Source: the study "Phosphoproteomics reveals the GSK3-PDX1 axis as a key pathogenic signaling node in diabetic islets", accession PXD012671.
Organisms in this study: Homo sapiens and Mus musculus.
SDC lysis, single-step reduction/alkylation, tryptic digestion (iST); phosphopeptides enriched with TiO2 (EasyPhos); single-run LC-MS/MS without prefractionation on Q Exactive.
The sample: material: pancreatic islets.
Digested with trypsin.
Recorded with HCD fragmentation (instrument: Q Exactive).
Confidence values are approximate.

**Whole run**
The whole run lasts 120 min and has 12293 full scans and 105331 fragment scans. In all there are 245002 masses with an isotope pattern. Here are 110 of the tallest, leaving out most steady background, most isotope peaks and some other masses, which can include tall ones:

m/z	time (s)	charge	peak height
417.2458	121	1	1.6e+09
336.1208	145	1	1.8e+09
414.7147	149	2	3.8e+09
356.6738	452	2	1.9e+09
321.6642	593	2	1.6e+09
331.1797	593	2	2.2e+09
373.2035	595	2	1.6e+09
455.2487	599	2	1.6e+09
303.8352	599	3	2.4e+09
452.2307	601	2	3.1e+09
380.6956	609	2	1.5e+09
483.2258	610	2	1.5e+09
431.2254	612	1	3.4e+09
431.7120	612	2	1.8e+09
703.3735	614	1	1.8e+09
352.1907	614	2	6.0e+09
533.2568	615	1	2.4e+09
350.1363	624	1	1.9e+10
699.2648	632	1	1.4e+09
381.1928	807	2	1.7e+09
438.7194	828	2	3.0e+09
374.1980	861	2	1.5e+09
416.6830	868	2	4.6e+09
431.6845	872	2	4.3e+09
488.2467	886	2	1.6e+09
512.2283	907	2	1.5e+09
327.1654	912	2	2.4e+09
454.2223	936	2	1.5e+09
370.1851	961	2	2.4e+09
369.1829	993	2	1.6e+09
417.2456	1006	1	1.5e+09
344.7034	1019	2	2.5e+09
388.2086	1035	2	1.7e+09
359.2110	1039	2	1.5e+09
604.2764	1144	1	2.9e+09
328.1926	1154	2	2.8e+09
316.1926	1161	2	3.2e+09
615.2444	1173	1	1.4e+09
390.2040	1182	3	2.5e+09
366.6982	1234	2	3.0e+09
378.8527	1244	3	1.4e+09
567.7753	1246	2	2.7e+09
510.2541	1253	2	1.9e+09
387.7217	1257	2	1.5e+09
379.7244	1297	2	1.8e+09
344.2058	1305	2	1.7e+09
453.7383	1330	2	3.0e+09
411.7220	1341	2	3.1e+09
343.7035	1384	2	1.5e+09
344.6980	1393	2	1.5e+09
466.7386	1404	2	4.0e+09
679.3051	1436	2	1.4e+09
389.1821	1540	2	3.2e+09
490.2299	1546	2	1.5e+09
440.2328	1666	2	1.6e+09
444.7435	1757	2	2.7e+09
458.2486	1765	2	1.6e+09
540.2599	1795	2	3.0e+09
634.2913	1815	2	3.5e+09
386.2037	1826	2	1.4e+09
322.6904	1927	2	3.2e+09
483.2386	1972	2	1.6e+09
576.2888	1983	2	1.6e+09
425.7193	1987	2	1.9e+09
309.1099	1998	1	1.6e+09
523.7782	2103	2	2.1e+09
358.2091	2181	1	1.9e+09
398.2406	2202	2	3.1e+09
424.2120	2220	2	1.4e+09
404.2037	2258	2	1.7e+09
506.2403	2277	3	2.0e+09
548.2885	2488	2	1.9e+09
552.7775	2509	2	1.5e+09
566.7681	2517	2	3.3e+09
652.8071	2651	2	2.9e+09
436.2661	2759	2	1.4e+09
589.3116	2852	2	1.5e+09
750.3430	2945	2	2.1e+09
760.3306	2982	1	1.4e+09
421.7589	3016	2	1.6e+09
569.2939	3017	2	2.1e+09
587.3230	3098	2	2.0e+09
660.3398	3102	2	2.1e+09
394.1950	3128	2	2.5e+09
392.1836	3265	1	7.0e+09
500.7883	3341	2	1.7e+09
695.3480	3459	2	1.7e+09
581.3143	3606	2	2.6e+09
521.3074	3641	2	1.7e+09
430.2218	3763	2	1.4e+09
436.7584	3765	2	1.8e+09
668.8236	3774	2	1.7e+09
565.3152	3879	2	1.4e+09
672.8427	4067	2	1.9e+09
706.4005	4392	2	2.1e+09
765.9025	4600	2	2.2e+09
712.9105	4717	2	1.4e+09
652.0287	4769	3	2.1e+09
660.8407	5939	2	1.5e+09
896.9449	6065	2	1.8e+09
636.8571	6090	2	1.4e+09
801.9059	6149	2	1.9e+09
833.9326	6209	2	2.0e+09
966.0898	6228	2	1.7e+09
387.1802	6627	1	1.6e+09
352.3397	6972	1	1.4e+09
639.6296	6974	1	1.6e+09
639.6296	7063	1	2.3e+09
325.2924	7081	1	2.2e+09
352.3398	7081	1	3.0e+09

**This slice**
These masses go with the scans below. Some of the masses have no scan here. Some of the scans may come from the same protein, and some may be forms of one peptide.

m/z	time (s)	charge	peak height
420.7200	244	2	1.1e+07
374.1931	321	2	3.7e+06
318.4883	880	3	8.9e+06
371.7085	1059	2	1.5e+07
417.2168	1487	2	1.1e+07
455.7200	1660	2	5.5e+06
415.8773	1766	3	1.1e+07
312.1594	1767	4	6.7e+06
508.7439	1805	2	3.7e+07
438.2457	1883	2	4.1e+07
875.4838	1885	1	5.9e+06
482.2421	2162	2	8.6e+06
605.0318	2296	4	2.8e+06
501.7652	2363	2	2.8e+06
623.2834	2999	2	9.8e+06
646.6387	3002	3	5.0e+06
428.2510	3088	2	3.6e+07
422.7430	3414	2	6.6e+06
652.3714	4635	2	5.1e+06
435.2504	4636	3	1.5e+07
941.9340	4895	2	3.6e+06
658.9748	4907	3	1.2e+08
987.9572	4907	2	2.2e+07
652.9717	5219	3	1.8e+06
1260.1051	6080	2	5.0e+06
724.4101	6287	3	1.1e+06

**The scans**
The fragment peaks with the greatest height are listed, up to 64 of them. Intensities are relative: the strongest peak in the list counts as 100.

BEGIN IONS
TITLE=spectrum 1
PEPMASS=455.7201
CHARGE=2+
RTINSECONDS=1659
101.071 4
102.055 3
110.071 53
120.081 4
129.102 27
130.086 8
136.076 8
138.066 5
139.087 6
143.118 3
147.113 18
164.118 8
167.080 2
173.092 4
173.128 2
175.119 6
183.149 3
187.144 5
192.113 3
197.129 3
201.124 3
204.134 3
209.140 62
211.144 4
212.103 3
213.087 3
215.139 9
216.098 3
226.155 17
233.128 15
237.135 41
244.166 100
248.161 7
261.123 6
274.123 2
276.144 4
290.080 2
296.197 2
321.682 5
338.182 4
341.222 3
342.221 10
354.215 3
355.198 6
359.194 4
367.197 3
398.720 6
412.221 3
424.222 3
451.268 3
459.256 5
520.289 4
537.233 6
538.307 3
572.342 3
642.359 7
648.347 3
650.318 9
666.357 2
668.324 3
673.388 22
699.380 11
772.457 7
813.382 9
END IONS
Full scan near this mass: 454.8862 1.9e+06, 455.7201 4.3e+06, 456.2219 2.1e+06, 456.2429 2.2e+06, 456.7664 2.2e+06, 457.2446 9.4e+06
Peak identities: 147.113 -> y1 +K | 248.161 -> y2 +T | 537.233 -> y4 +C(cam)E | 650.318 -> y5 +L | 813.382 -> y6 +Y | 261.123 -> b2 +PY | 129.102 -> y1-H2O | 130.086 -> y1-NH3 | 359.194 -> y3-H2O | 233.128 -> a2 | 102.055 -> Imm-E | 136.076 -> Imm-Y
Assignment: PYLC(cam)ETK
Confidence: 85%

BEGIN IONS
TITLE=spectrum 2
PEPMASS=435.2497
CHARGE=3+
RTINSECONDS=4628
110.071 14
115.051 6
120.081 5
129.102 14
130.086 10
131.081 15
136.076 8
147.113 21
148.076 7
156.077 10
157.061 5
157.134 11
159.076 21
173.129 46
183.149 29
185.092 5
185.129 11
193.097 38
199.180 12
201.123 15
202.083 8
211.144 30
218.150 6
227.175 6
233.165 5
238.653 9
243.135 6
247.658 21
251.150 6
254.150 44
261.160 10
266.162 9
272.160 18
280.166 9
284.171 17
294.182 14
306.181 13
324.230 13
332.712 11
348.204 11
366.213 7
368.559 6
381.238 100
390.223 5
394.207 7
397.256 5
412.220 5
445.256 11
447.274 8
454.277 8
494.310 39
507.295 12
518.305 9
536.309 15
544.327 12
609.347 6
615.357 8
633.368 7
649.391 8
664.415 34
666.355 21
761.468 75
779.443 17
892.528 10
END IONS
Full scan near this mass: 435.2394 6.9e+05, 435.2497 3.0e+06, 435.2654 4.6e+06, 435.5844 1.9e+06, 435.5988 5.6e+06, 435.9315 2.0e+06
Peak identities: 147.113 -> y1 +K | 284.171 -> y2 +H | 397.256 -> y3 +L | 494.310 -> y4 +P | 247.658 -> y4^2+ | 666.355 -> y6 +GD | 779.443 -> y7 +L | 390.223 -> y7^2+ | 892.528 -> y8 +I | 115.051 -> b2 +GG | 202.083 -> b3 +S | 412.220 -> b5 +PL | 129.102 -> y1-H2O | 130.086 -> y1-NH3 | 266.162 -> y2-H2O | 615.357 -> y12-NH3^2+ | 394.207 -> b5-H2O | 507.295 -> b6-H2O | 324.230 -> internal-PLI | 348.204 -> internal-PLH | 110.071 -> Imm-H
Assignment: GGSPLILGDPLHK
Confidence: 99%
Looks chimeric with: ASLASLPPLHVAK, charge 3, m/z 435.26; its peaks: 159.076 -> b2 | 218.150 -> y2 | 272.160 -> b3 | 454.277 -> y4 | 664.415 -> y6 | 761.468 -> y7

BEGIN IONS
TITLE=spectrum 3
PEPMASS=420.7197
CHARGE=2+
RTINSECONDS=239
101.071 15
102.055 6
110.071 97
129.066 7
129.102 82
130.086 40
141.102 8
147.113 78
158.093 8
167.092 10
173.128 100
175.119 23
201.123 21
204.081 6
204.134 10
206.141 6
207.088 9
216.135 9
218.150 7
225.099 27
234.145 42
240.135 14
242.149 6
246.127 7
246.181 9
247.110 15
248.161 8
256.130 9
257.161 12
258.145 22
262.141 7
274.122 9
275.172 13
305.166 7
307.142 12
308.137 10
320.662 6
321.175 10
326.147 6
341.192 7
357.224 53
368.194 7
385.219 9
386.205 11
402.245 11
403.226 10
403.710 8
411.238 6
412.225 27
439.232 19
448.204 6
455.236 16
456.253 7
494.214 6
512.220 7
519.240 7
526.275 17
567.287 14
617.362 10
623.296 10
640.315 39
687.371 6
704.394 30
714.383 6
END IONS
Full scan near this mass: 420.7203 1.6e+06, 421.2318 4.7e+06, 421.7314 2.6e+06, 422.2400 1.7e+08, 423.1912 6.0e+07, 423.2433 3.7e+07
Peak identities: 147.113 -> y1 +K | 341.192 -> y2 +H(cam) | 455.236 -> y4 +GG | 526.275 -> y5 +A | 640.315 -> y6 +N | 320.662 -> y6^2+ | 201.123 -> b2 +SI | 386.205 -> b4 +NA | 129.102 -> y1-H2O | 130.086 -> y1-NH3 | 368.194 -> b4-H2O | 173.128 -> a2 | 110.071 -> Imm-H
Assignment: SINAGGH(cam)K
Confidence: 75%

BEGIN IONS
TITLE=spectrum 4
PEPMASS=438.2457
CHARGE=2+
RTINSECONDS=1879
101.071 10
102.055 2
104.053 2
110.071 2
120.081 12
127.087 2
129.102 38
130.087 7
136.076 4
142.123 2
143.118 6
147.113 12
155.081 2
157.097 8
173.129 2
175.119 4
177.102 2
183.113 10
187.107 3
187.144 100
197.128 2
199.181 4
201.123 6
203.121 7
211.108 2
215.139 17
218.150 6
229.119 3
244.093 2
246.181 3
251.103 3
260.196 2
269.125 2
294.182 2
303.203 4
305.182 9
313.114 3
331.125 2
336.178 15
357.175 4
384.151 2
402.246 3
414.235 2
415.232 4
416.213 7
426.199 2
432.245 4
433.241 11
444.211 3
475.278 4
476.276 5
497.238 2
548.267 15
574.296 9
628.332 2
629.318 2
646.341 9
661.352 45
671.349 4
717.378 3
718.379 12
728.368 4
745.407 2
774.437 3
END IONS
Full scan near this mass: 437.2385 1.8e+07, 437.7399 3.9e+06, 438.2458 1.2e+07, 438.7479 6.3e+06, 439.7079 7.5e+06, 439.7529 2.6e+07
Peak identities: 147.113 -> y1 +K | 218.150 -> y2 +A | 305.182 -> y3 +S | 433.241 -> y4 +Q | 548.267 -> y5 +D | 661.352 -> y6 +L | 774.437 -> y7 +L | 215.139 -> b2 +TL | 129.102 -> y1-H2O | 130.087 -> y1-NH3 | 201.123 -> y2-NH3 | 415.232 -> y4-H2O | 416.213 -> y4-NH3 | 197.128 -> b2-H2O | 187.144 -> a2 | 229.119 -> internal-LD | 244.093 -> internal-DQ | 313.114 -> internal-DQS-H2O | 331.125 -> internal-DQS | 357.175 -> internal-LDQ | 444.211 -> internal-LDQS | 101.071 -> Imm-Q
Assignment: TLLDQSAK
Confidence: 99%

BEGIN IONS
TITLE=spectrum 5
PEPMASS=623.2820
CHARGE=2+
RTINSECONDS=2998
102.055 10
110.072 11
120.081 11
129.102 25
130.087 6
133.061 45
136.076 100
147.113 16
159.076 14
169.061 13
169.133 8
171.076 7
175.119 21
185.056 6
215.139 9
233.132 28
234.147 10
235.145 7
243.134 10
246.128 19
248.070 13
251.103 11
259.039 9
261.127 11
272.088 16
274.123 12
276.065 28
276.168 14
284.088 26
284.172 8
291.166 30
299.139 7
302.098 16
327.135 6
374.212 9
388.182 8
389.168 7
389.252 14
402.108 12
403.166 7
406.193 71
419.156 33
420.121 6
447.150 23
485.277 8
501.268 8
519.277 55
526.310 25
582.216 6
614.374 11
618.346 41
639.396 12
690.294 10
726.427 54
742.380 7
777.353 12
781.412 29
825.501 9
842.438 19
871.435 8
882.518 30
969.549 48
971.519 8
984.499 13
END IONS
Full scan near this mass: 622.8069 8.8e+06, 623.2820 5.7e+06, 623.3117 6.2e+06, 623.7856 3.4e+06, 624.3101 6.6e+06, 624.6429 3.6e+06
Peak identities: 147.113 -> y1 +K | 234.147 -> y2 +S | 291.166 -> y3 +G | 406.193 -> y4 +N(deam) | 519.277 -> y5 +L | 618.346 -> y6 +V | 781.412 -> y7 +Y | 302.098 -> b3 +EGD | 129.102 -> y1-H2O | 130.087 -> y1-NH3 | 388.182 -> y4-H2O | 389.168 -> y4-NH3 | 501.268 -> y5-H2O | 169.061 -> b2-H2O | 284.088 -> b3-H2O | 447.150 -> b4-H2O | 102.055 -> a1 | 159.076 -> a2 | 299.139 -> internal-YY-CO | 327.135 -> internal-YY | 136.076 -> Imm-Y
Assignment: EGDYYVLN(deam)GSK
Confidence: 90%

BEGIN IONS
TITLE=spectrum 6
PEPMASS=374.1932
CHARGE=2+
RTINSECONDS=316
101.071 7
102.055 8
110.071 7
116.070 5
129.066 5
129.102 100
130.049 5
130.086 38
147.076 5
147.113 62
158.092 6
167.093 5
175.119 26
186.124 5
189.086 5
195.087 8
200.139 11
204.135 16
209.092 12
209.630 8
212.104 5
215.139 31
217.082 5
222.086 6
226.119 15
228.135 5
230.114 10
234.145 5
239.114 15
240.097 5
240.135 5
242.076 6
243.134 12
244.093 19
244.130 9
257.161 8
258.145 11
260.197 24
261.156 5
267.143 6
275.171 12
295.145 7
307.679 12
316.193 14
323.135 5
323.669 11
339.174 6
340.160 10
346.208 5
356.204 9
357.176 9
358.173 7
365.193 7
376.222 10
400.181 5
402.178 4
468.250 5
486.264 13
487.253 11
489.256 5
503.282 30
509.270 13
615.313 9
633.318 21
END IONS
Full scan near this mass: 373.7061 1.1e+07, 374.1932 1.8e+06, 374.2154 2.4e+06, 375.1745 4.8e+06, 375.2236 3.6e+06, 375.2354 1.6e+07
Peak identities: 147.113 -> y1 +K | 204.135 -> y2 +G | 275.171 -> y3 +A | 346.208 -> y4 +A | 509.270 -> y5 +Y | 323.669 -> y6^2+ +H | 239.114 -> b2 +TH | 402.178 -> b3 +Y | 129.102 -> y1-H2O | 130.086 -> y1-NH3 | 186.124 -> y2-H2O | 257.161 -> y3-H2O | 258.145 -> y3-NH3 | 110.071 -> Imm-H
Assignment: THYAAGK
Confidence: 99%

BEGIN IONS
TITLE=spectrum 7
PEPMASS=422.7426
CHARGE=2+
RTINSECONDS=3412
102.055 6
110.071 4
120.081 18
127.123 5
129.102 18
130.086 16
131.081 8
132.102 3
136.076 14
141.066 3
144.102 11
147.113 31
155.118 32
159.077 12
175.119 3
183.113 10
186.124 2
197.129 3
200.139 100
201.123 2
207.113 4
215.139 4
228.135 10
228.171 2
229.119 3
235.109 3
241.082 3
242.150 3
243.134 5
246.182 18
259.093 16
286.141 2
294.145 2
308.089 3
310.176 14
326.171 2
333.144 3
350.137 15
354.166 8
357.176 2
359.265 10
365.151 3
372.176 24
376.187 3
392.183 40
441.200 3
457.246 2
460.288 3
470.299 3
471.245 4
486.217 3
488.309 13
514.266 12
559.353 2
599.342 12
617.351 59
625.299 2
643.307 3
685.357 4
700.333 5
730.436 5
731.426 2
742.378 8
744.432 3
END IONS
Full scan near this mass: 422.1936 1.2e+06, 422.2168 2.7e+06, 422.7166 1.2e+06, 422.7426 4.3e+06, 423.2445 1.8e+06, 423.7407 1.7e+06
Peak identities: 147.113 -> y1 +K | 359.265 -> y3 +VI | 488.309 -> y4 +E | 617.351 -> y5 +E | 730.436 -> y6 +L | 228.135 -> b2 +NL | 357.176 -> b3 +E | 486.217 -> b4 +E | 129.102 -> y1-H2O | 130.086 -> y1-NH3 | 470.299 -> y4-H2O | 599.342 -> y5-H2O | 200.139 -> a2 | 201.123 -> internal-EV-CO | 215.139 -> internal-LE-CO | 229.119 -> internal-EV | 241.082 -> internal-EE-H2O | 243.134 -> internal-LE | 259.093 -> internal-EE | 354.166 -> internal-LEE-H2O | 372.176 -> internal-LEE | 471.245 -> internal-LEEV | 102.055 -> Imm-E
Assignment: NLEEVIK
Confidence: 85%
Other possibilities: NLEEIVK, probability 10%
These differ by one swap of neighbours.

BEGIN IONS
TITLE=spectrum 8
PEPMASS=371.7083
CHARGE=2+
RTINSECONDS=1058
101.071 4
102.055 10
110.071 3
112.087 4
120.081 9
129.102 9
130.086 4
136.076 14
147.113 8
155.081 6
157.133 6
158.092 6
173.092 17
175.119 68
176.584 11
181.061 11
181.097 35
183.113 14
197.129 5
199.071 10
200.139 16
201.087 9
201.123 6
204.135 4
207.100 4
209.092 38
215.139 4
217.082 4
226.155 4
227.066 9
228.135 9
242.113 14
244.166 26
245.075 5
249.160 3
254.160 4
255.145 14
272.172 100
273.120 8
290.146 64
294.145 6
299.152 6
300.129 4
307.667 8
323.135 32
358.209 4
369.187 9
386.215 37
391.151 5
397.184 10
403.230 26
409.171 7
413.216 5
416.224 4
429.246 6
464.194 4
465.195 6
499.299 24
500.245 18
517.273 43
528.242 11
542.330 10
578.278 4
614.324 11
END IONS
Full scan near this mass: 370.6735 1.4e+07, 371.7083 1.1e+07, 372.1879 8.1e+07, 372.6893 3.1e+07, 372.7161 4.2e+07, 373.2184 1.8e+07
Peak identities: 147.113 -> y1 +K | 244.166 -> y2 +P | 358.209 -> y3 +N | 429.246 -> y4 +A | 542.330 -> y5 +L | 201.087 -> b2 +AE | 129.102 -> y1-H2O | 130.086 -> y1-NH3 | 226.155 -> y2-H2O | 173.092 -> a2 | 102.055 -> Imm-E
Assignment: AELANPK
Confidence: 90%

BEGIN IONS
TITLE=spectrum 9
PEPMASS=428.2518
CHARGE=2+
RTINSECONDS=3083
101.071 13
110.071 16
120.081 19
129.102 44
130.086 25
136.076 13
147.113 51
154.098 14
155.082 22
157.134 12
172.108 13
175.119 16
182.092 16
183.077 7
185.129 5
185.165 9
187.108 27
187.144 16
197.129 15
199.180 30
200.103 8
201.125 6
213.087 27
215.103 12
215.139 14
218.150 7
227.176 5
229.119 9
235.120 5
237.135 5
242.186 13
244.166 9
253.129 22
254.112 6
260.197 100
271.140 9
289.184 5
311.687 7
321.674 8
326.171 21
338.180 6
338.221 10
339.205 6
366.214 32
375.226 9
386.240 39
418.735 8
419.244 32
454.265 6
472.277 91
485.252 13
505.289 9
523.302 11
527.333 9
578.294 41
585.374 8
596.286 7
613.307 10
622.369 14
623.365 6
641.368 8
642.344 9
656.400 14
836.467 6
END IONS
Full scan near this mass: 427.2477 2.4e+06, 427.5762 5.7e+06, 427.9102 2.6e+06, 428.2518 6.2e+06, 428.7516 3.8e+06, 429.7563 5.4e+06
Peak identities: 147.113 -> y1 +K | 260.197 -> y2 +L | 375.226 -> y3 +D | 472.277 -> y4 +P | 656.400 -> y6 +AL | 200.103 -> b2 +QA | 271.140 -> b3 +A | 129.102 -> y1-H2O | 130.086 -> y1-NH3 | 242.186 -> y2-H2O | 454.265 -> y4-H2O | 182.092 -> b2-H2O | 183.077 -> b2-NH3 | 253.129 -> b3-H2O | 254.112 -> b3-NH3 | 366.214 -> b4-H2O | 578.294 -> b6-H2O | 101.071 -> a1 | 172.108 -> a2 | 419.244 -> precursor-H2O^2+ | 157.134 -> internal-AL-CO | 185.129 -> internal-AL | 201.125 -> internal-DL-CO | 213.087 -> internal-PD | 229.119 -> internal-DL | 326.171 -> internal-LPD
Assignment: QAALPDLK
Confidence: 99%

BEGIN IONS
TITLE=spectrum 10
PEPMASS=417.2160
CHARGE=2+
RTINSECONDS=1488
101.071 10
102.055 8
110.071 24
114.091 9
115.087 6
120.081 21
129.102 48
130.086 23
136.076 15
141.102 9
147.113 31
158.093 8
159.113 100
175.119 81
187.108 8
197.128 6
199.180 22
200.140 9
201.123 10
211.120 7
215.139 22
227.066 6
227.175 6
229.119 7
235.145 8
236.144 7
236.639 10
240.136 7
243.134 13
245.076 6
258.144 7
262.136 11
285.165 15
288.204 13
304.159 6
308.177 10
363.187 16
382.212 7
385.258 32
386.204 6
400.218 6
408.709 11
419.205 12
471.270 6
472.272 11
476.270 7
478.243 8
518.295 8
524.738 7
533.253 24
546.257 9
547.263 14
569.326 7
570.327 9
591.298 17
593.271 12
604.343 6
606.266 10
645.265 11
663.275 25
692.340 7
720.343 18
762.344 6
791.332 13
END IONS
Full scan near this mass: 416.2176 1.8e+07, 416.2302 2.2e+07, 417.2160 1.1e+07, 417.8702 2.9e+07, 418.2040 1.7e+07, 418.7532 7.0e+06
Peak identities: 147.113 -> y1 +K | 262.136 -> y2 +D | 363.187 -> y3 +T | 476.270 -> y4 +I | 591.298 -> y5 +D | 720.343 -> y6 +E | 243.134 -> b2 +IE | 129.102 -> y1-H2O | 130.086 -> y1-NH3 | 215.139 -> a2 | 102.055 -> Imm-E
Assignment: IEDITDK
Confidence: 99%

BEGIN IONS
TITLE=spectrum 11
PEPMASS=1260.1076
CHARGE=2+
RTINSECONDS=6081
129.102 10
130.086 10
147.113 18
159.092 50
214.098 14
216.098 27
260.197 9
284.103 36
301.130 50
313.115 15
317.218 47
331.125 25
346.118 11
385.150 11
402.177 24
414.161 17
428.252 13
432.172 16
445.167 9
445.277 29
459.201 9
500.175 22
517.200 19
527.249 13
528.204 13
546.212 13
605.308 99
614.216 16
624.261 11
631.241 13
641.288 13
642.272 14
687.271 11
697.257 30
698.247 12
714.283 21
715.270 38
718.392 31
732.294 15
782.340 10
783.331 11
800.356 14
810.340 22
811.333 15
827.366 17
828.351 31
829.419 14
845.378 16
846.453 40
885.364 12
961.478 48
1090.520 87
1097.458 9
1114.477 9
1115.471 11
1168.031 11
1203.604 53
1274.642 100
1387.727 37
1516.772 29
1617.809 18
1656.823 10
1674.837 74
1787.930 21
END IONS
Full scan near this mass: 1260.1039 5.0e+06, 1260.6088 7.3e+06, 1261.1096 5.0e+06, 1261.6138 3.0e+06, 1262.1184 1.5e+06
Peak identities: 147.113 -> y1 +K | 260.197 -> y2 +L | 317.218 -> y3 +G | 445.277 -> y4 +Q | 605.308 -> y5 +C(cam) | 718.392 -> y6 +I | 846.453 -> y7 +Q | 961.478 -> y8 +D | 1090.520 -> y9 +E | 1203.604 -> y10 +I | 1274.642 -> y11 +A | 1387.727 -> y12 +I | 1516.772 -> y13 +E | 1617.809 -> y14 +T | 1674.837 -> y15 +G | 1787.930 -> y16 +L | 301.130 -> b2 +WN | 402.177 -> b3 +T | 517.200 -> b4 +D | 631.241 -> b5 +N | 732.294 -> b6 +T | 845.378 -> b7 +L | 129.102 -> y1-H2O | 130.086 -> y1-NH3 | 428.252 -> y4-NH3 | 829.419 -> y7-NH3 | 1656.823 -> y15-H2O | 284.103 -> b2-NH3 | 385.150 -> b3-NH3 | 500.175 -> b4-NH3 | 614.216 -> b5-NH3 | 714.283 -> b6-H2O | 715.270 -> b6-NH3 | 827.366 -> b7-H2O | 828.351 -> b7-NH3 | 1114.477 -> b10-H2O | 1115.471 -> b10-NH3 | 216.098 -> internal-NT | 313.115 -> internal-NTD-H2O | 331.125 -> internal-NTD | 346.118 -> internal-C(cam)QG | 432.172 -> internal-TDNT | 445.167 -> internal-NTDN | 459.201 -> internal-IC(cam)QG | 159.092 -> Imm-W
Assignment: WNTDNTLGTEIAIEDQIC(cam)QGLK
Confidence: 99%

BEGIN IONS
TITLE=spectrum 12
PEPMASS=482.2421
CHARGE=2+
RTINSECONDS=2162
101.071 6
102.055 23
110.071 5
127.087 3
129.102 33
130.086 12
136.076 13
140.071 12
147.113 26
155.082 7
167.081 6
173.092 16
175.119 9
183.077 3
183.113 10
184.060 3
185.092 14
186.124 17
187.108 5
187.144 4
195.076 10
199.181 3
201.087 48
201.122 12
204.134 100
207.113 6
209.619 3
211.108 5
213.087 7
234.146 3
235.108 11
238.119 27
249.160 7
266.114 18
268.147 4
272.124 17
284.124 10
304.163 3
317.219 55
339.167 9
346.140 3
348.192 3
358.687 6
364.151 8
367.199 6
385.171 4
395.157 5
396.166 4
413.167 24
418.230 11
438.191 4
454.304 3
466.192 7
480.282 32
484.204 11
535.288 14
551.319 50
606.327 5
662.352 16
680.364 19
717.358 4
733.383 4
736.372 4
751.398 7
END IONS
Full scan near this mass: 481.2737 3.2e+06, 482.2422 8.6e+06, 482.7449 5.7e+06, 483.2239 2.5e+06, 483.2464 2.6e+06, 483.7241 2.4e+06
Peak identities: 147.113 -> y1 +K | 204.134 -> y2 +G | 317.219 -> y3 +L | 480.282 -> y4 +Y | 551.319 -> y5 +A | 680.364 -> y6 +E | 751.398 -> y7 +A | 213.087 -> b2 +ET(-h2o) | 284.124 -> b3 +A | 413.167 -> b4 +E | 484.204 -> b5 +A | 129.102 -> y1-H2O | 130.086 -> y1-NH3 | 186.124 -> y2-H2O | 187.108 -> y2-NH3 | 662.352 -> y6-H2O | 733.383 -> y7-H2O | 367.199 -> y7-H2O^2+ | 195.076 -> b2-H2O | 266.114 -> b3-H2O | 395.157 -> b4-H2O | 466.192 -> b5-H2O | 102.055 -> a1 | 185.092 -> a2 | 385.171 -> a4 | 127.087 -> internal-T(-h2o)A-CO | 155.082 -> internal-T(-h2o)A | 173.092 -> internal-AE-CO | 183.077 -> internal-AE-H2O | 201.087 -> internal-AE | 207.113 -> internal-AY-CO | 235.108 -> internal-AY | 272.124 -> internal-AEA | 346.140 -> internal-EAY-H2O | 348.192 -> internal-AYL | 364.151 -> internal-EAY | 136.076 -> Imm-Y
Assignment: ET(-h2o)AEAYLGK
Confidence: 50%
Other possibilities: E(-h2o)TAEAYLGK, probability 40%
The site of the modification is ambiguous.

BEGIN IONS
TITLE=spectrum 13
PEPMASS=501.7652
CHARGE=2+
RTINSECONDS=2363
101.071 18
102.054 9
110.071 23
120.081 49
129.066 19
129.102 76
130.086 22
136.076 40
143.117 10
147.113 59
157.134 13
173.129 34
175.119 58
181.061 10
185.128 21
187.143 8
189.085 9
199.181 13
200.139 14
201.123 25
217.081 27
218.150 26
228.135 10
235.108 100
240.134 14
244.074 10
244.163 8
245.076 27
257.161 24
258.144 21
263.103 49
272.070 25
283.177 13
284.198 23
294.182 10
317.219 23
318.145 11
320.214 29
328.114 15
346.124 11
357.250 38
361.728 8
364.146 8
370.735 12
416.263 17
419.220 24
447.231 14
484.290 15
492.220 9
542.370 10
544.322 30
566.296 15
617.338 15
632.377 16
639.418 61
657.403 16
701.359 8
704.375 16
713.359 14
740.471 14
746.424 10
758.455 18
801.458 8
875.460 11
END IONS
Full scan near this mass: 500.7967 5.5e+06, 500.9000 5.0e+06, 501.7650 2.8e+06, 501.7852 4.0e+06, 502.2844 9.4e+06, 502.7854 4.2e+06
Peak identities: 175.119 -> y1 +R | 416.263 -> y4 +AAV | 544.322 -> y5 +Q | 657.403 -> y6 +L | 758.455 -> y7 +T | 245.076 -> b2 +DE | 346.124 -> b3 +T | 257.161 -> y2-NH3 | 328.114 -> b3-H2O | 217.081 -> a2 | 101.071 -> Imm-Q | 102.054 -> Imm-E
Assignment: DETLQAAVR
Confidence: 99%

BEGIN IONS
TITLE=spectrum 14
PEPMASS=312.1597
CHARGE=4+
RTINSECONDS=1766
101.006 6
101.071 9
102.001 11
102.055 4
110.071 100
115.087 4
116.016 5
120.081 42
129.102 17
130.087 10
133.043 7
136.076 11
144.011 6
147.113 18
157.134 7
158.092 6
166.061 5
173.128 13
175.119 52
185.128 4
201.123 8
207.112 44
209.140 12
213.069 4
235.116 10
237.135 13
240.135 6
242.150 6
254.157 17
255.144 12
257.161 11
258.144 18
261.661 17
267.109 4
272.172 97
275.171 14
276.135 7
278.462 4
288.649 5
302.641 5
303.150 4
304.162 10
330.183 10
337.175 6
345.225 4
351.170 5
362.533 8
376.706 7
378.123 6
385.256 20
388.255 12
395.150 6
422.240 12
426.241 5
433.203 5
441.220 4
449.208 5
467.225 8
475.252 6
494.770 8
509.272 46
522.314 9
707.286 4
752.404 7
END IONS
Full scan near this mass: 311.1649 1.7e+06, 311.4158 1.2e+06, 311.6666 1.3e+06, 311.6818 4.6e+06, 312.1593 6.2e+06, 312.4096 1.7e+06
Peak identities: 175.119 -> y1 +R | 272.172 -> y2 +P | 385.256 -> y3 +I | 522.314 -> y4 +H | 261.661 -> y4^2+ | 752.404 -> y6 +TE | 376.706 -> y6^2+ | 426.241 -> y7^2+ +V | 494.770 -> y8^2+ +H | 330.183 -> y8^3+ | 362.533 -> y9^3+ +P | 395.150 -> b3 +C(cam)PH | 158.092 -> y1-NH3 | 255.144 -> y2-NH3 | 133.043 -> a1 | 173.128 -> internal-VT-CO | 201.123 -> internal-VT | 209.140 -> internal-HV-CO | 237.135 -> internal-HV | 267.109 -> internal-EH | 467.225 -> internal-HVTE | 102.055 -> Imm-E | 110.071 -> Imm-H
Assignment: C(cam)PHVTEHIPR
Confidence: 99%

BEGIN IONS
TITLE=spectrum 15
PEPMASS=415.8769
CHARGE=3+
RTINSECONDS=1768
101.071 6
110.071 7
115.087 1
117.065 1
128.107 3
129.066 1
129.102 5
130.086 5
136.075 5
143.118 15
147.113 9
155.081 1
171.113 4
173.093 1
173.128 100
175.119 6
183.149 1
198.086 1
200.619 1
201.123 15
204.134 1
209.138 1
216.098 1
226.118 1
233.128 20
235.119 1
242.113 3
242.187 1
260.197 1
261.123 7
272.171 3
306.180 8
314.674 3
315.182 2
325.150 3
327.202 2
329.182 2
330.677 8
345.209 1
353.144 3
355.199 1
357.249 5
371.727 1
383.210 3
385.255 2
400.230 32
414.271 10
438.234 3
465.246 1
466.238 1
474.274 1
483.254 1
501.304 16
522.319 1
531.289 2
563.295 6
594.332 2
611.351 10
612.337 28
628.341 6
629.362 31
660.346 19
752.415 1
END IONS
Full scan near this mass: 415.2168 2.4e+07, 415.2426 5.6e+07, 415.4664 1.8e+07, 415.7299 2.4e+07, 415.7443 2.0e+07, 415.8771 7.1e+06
Same neutral mass as scan 14, in a different charge state and at about the same time. Shared peaks include that scan's y1, y2, y3, y4 and y6.
Peak identities: 175.119 -> y1 +R | 272.171 -> y2 +P | 385.255 -> y3 +I | 522.319 -> y4 +H | 752.415 -> y6 +TE | 110.071 -> Imm-H
Assignment: C(cam)PHVTEHIPR
Confidence: 90%

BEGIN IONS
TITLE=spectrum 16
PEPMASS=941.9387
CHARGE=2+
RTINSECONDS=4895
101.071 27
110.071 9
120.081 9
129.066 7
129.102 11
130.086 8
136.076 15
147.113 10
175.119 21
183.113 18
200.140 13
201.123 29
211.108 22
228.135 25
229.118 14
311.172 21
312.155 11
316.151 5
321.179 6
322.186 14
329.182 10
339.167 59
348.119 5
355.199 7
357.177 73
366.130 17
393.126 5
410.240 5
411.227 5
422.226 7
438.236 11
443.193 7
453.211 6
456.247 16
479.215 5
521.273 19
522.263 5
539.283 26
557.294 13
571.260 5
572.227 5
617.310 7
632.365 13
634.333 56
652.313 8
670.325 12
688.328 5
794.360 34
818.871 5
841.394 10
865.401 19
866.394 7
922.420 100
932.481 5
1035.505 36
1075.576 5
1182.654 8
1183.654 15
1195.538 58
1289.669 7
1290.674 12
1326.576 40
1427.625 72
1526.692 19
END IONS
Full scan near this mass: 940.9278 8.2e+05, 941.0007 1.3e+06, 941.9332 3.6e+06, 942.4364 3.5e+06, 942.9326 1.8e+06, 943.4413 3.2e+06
Peak identities: 175.119 -> y1 +R | 322.186 -> y2 +F | 634.333 -> y5 +PSQ | 794.360 -> y6 +C(cam) | 865.401 -> y7 +A | 922.420 -> y8 +G | 1035.505 -> y9 +I | 1195.538 -> y10 +C(cam) | 1326.576 -> y11 +M | 1427.625 -> y12 +T | 1526.692 -> y13 +V | 229.118 -> b2 +EV | 357.177 -> b3 +Q | 456.247 -> b4 +V | 557.294 -> b5 +T | 688.328 -> b6 +M | 617.310 -> y5-NH3 | 818.871 -> y14-H2O^2+ | 211.108 -> b2-H2O | 339.167 -> b3-H2O | 438.236 -> b4-H2O | 539.283 -> b5-H2O | 670.325 -> b6-H2O | 201.123 -> a2 | 329.182 -> a3 | 129.066 -> internal-GA | 200.140 -> internal-VQ-CO | 228.135 -> internal-VQ | 393.126 -> internal-TMC(cam) | 101.071 -> Imm-Q | 120.081 -> Imm-F
Assignment: EVQVTMC(cam)IGAC(cam)PSQFR
Confidence: 99%

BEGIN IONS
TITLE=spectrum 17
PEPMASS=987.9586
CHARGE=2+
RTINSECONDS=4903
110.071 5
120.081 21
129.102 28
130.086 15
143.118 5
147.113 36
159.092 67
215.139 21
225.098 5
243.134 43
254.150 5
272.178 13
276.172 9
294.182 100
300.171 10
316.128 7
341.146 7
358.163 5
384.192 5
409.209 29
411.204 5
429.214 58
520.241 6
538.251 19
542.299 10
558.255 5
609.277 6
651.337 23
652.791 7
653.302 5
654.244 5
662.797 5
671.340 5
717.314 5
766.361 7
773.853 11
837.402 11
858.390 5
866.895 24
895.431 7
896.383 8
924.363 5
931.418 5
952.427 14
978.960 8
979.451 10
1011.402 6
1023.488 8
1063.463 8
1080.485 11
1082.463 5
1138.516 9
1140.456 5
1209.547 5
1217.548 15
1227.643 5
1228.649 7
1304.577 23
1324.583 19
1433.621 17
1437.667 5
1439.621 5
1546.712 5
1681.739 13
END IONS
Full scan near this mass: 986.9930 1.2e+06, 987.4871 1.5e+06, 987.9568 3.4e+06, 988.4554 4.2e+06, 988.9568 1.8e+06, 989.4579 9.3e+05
Peak identities: 147.113 -> y1 +K | 294.182 -> y2 +F | 409.209 -> y3 +D | 538.251 -> y4 +E | 651.337 -> y5 +I | 766.361 -> y6 +D | 837.402 -> y7 +A | 952.427 -> y8 +D | 1080.485 -> y9 +Q | 1217.548 -> y10 +H | 609.277 -> y10^2+ | 1304.577 -> y11 +S | 652.791 -> y11^2+ | 1433.621 -> y12 +E | 717.314 -> y12^2+ | 1546.712 -> y13 +L | 773.853 -> y13^2+ | 866.895 -> y14^2+ +W | 931.418 -> y15^2+ +E | 243.134 -> b2 +IE | 429.214 -> b3 +W | 542.299 -> b4 +L | 671.340 -> b5 +E | 895.431 -> b7 +SH | 1023.488 -> b8 +Q | 1138.516 -> b9 +D | 1209.547 -> b10 +A | 1324.583 -> b11 +D | 662.797 -> b11^2+ | 1437.667 -> b12 +I | 1681.739 -> b14 +ED | 129.102 -> y1-H2O | 130.086 -> y1-NH3 | 276.172 -> y2-H2O | 520.241 -> y4-H2O | 1063.463 -> y9-NH3 | 858.390 -> y14-NH3^2+ | 411.204 -> b3-H2O | 215.139 -> a2 | 978.960 -> precursor-H2O^2+ | 979.451 -> precursor-NH3^2+ | 225.098 -> internal-SH | 272.178 -> internal-WL-CO | 300.171 -> internal-WL | 316.128 -> internal-EW | 358.163 -> internal-DIE | 558.255 -> internal-EWLE | 110.071 -> Imm-H | 120.081 -> Imm-F | 159.092 -> Imm-W
Assignment: IEWLESHQDADIEDFK
Confidence: 99%

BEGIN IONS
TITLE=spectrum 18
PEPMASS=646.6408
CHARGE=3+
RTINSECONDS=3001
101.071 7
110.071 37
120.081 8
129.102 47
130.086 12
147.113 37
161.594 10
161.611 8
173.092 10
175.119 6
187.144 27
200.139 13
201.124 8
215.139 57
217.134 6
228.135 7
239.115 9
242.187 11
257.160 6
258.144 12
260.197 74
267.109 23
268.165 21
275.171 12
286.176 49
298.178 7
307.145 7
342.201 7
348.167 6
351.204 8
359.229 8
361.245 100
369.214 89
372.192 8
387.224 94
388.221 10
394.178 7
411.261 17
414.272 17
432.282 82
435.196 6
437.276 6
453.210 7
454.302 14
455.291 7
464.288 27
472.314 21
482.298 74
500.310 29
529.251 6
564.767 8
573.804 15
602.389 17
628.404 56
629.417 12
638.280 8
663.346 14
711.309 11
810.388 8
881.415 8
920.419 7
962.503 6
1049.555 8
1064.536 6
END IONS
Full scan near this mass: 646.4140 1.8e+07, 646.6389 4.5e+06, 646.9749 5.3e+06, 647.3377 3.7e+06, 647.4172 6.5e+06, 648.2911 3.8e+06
Peak identities: 147.113 -> y1 +K | 307.145 -> y2 +C(cam) | 394.178 -> y3 +S | 711.309 -> y6 +GPY | 810.388 -> y7 +V | 881.415 -> y8 +A | 638.280 -> y11^2+ +PC(cam)H | 267.109 -> b2 +HE | 453.210 -> b4 +VS | 663.346 -> b6 +PL | 920.419 -> b8 +PC(cam) | 529.251 -> b9^2+ +H | 564.767 -> b10^2+ +A | 129.102 -> y1-H2O | 130.086 -> y1-NH3 | 348.167 -> b3-H2O | 435.196 -> b4-H2O | 239.115 -> a2 | 110.071 -> Imm-H
Assignment: HEVSPLPC(cam)HAVGPYSC(cam)K
Confidence: 99%

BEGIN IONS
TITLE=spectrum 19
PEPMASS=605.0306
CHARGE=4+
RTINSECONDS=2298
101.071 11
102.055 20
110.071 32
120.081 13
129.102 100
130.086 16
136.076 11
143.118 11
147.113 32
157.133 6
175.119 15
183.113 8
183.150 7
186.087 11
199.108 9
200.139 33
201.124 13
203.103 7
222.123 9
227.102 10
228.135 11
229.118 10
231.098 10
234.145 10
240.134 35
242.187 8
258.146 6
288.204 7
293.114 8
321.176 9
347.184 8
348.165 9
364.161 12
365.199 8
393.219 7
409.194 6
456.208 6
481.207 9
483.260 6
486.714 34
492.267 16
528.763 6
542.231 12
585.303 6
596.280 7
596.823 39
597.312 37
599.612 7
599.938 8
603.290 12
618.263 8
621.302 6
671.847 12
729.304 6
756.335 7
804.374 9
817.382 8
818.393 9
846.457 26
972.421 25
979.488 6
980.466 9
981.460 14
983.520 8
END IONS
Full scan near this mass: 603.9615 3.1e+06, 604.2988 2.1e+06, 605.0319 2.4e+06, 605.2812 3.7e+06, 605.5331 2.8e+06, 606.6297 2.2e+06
Peak identities: 147.113 -> y1 +K | 234.145 -> y2 +S | 321.176 -> y3 +S | 481.207 -> y4 +C(cam) | 618.263 -> y5 +H | 972.421 -> y8 +PEQ | 486.714 -> y8^2+ | 599.612 -> y15^3+ | 258.146 -> b2 +EK | 621.302 -> b5 +PEH | 129.102 -> y1-H2O | 130.086 -> y1-NH3 | 729.304 -> y6-NH3 | 542.231 -> y9-H2O^2+ | 240.134 -> b2-H2O | 603.290 -> b5-H2O | 528.763 -> b9-H2O^2+ | 585.303 -> b10-H2O^2+ | 102.055 -> a1 | 364.161 -> internal-PEH | 101.071 -> Imm-Q | 110.071 -> Imm-H
Assignment: EKPEHPLENLEEPEQHC(cam)SSK
Confidence: 90%

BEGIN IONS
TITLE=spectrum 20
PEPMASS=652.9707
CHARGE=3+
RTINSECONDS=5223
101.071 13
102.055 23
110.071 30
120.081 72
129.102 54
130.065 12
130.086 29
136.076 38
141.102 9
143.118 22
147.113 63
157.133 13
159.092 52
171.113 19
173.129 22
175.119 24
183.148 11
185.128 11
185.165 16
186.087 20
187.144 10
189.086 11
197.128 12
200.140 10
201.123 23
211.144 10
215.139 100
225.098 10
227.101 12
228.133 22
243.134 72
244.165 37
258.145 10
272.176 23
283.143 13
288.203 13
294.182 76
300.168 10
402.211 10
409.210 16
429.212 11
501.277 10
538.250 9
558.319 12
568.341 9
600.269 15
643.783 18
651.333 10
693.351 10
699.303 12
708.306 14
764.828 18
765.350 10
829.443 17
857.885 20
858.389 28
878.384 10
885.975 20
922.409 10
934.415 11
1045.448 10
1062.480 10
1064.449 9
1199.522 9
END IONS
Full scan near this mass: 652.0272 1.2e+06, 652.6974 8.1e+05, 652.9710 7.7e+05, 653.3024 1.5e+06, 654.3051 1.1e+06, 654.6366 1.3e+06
Peak identities: 147.113 -> y1 +K | 294.182 -> y2 +F | 409.210 -> y3 +D | 538.250 -> y4 +E | 651.333 -> y5 +I | 934.415 -> y8 +DAD(-h2o) | 1062.480 -> y9 +Q | 1199.522 -> y10 +H | 600.269 -> y10^2+ | 643.783 -> y11^2+ +S | 708.306 -> y12^2+ +E | 857.885 -> y14^2+ +WL | 922.409 -> y15^2+ +E | 243.134 -> b2 +IE | 429.212 -> b3 +W | 129.102 -> y1-H2O | 130.086 -> y1-NH3 | 1045.448 -> y9-NH3 | 699.303 -> y12-H2O^2+ | 215.139 -> a2 | 225.098 -> internal-SH | 272.176 -> internal-WL-CO | 300.168 -> internal-WL | 101.071 -> Imm-Q | 102.055 -> Imm-E | 110.071 -> Imm-H | 120.081 -> Imm-F | 159.092 -> Imm-W | 858.389 -> y14^2+ isotope
Assignment: IEWLESHQDAD(-h2o)IEDFK
Confidence: 45%
Other possibilities: IEWLESHQD(-h2o)ADIEDFK, probability 45%
The site of the modification is ambiguous.

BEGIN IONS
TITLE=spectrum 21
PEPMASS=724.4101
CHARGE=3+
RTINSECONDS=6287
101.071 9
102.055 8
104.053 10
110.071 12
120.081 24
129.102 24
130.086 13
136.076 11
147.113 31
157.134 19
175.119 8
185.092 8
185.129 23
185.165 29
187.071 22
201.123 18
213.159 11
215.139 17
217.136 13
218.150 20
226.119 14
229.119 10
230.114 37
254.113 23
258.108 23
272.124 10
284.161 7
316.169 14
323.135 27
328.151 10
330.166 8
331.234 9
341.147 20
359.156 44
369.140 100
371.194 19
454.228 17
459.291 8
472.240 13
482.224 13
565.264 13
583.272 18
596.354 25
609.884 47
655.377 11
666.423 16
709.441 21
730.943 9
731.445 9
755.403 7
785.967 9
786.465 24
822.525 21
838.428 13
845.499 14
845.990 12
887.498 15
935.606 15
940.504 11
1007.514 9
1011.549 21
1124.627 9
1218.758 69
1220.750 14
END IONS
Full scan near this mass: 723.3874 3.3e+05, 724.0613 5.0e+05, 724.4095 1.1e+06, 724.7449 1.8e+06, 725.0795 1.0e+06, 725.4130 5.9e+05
Peak identities: 147.113 -> y1 +K | 218.150 -> y2 +A | 331.234 -> y3 +L | 459.291 -> y4 +Q | 596.354 -> y5 +H | 709.441 -> y6 +L | 822.525 -> y7 +L | 935.606 -> y8 +L | 1218.758 -> y11 +PSV | 609.884 -> y11^2+ | 666.423 -> y12^2+ +L | 730.943 -> y13^2+ +E | 845.499 -> y15^2+ +TQ | 254.113 -> b3 +(pyro)-QAA | 369.140 -> b4 +D | 482.224 -> b5 +L | 583.272 -> b6 +T | 129.102 -> y1-H2O | 130.086 -> y1-NH3 | 201.123 -> y2-NH3 | 785.967 -> y14-H2O^2+ | 786.465 -> y14-NH3^2+ | 565.264 -> b6-H2O | 226.119 -> a3 | 341.147 -> a4 | 454.228 -> a5 | 157.134 -> internal-LA-CO | 185.092 -> internal-PS | 185.129 -> internal-LA | 185.165 -> internal-VL-CO | 187.071 -> internal-AD | 213.159 -> internal-VL | 215.139 -> internal-LT | 229.119 -> internal-DL | 230.114 -> internal-TQ | 258.108 -> internal-QE | 284.161 -> internal-PSV | 330.166 -> internal-DLT | 359.156 -> internal-TQE | 371.194 -> internal-QEL | 472.240 -> internal-LTQE | 101.071 -> Imm-Q | 102.055 -> Imm-E | 110.071 -> Imm-H | 731.445 -> y13^2+ isotope
Assignment: (pyro)-QAADLTQELPSVLLLHQLAK
Confidence: 99%

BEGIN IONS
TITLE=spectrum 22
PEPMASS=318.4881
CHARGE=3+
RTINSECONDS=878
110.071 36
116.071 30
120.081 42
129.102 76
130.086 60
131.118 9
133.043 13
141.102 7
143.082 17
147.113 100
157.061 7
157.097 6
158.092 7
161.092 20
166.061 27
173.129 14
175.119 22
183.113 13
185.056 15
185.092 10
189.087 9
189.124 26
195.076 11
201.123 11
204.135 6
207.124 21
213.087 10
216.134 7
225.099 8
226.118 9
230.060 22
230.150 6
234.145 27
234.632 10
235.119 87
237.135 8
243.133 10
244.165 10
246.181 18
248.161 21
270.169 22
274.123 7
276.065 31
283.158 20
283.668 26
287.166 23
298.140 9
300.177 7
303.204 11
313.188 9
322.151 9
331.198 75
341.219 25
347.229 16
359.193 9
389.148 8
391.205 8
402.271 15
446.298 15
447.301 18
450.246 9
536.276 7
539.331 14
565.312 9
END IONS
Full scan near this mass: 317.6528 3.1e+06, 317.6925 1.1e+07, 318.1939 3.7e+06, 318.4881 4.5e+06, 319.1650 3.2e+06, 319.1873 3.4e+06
Peak identities: 147.113 -> y1 +K | 234.145 -> y2 +S | 331.198 -> y3 +P | 234.632 -> y4^2+ +H | 565.312 -> y5 +P | 283.158 -> y5^2+ | 274.123 -> b2 +LC(cam) | 389.148 -> b3 +D | 129.102 -> y1-H2O | 130.086 -> y1-NH3 | 216.134 -> y2-H2O | 313.188 -> y3-H2O | 157.097 -> y3-H2O^2+ | 450.246 -> y4-H2O | 226.118 -> y4-NH3^2+ | 322.151 -> internal-HPS | 110.071 -> Imm-H | 133.043 -> Imm-C(cam)
Assignment: LC(cam)DPHPSK
Confidence: 99%

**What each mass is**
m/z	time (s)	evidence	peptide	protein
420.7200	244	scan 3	SINAGGH(cam)K (uncertain)	VDAC2, if the peptide is right
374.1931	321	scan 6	THYAAGK	DHRS9
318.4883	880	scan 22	LC(cam)DPHPSK	UBE3A
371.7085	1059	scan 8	AELANPK	DHRS9
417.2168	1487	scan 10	IEDITDK	DHRS9
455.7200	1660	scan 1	PYLC(cam)ETK	NFXL1
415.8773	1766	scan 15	C(cam)PHVTEHIPR	LSS
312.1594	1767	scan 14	C(cam)PHVTEHIPR	LSS
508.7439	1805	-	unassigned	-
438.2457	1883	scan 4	TLLDQSAK	DUOXA2
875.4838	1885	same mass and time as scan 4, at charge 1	TLLDQSAK	DUOXA2
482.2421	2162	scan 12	ET(-h2o)AEAYLGK (site uncertain)	HSPA5
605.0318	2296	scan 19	EKPEHPLENLEEPEQHC(cam)SSK	CCDC50
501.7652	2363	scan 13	DETLQAAVR	PNPLA8
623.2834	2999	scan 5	EGDYYVLN(deam)GSK	ACADSB
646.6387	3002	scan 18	HEVSPLPC(cam)HAVGPYSC(cam)K	NFXL1
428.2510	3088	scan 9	QAALPDLK	DUOXA2
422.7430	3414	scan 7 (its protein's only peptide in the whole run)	NLEEVIK	Aldh1a3 (rests on one peptide)
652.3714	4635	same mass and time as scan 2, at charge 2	GGSPLILGDPLHK	DUOXA2
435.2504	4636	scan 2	GGSPLILGDPLHK	DUOXA2
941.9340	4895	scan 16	EVQVTMC(cam)IGAC(cam)PSQFR	GDF15
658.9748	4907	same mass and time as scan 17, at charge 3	IEWLESHQDADIEDFK	HSPA5
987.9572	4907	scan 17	IEWLESHQDADIEDFK	HSPA5
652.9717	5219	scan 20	IEWLESHQDAD(-h2o)IEDFK (site uncertain)	HSPA5
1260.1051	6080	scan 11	WNTDNTLGTEIAIEDQIC(cam)QGLK	VDAC2
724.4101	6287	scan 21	(pyro)-QAADLTQELPSVLLLHQLAK	B3GLCT

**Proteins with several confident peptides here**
- Scans 1 and 18: 2 peptides of NF-X1-type zinc finger protein NFXL1 (NFXL1, Q6ZNB6). These scans cover residues 463-469 and 645-661 of its 911 residues.
- Scans 2, 4 and 9: 3 peptides of Dual oxidase maturation factor 2 (DUOXA2, Q1HG44). These scans cover residues 280-287 and 294-314 of its 320 residues.
- Scans 6, 8 and 10: 3 peptides of Dehydrogenase/reductase SDR family member 9 (DHRS9, Q9BPW9). These scans cover residues 24-30, 279-285 and 311-317 of its 319 residues.
- Scans 12, 17 and 20: 2 peptides of Endoplasmic reticulum chaperone BiP (HSPA5, P11021). These scans cover residues 155-163 and 602-617 of its 654 residues.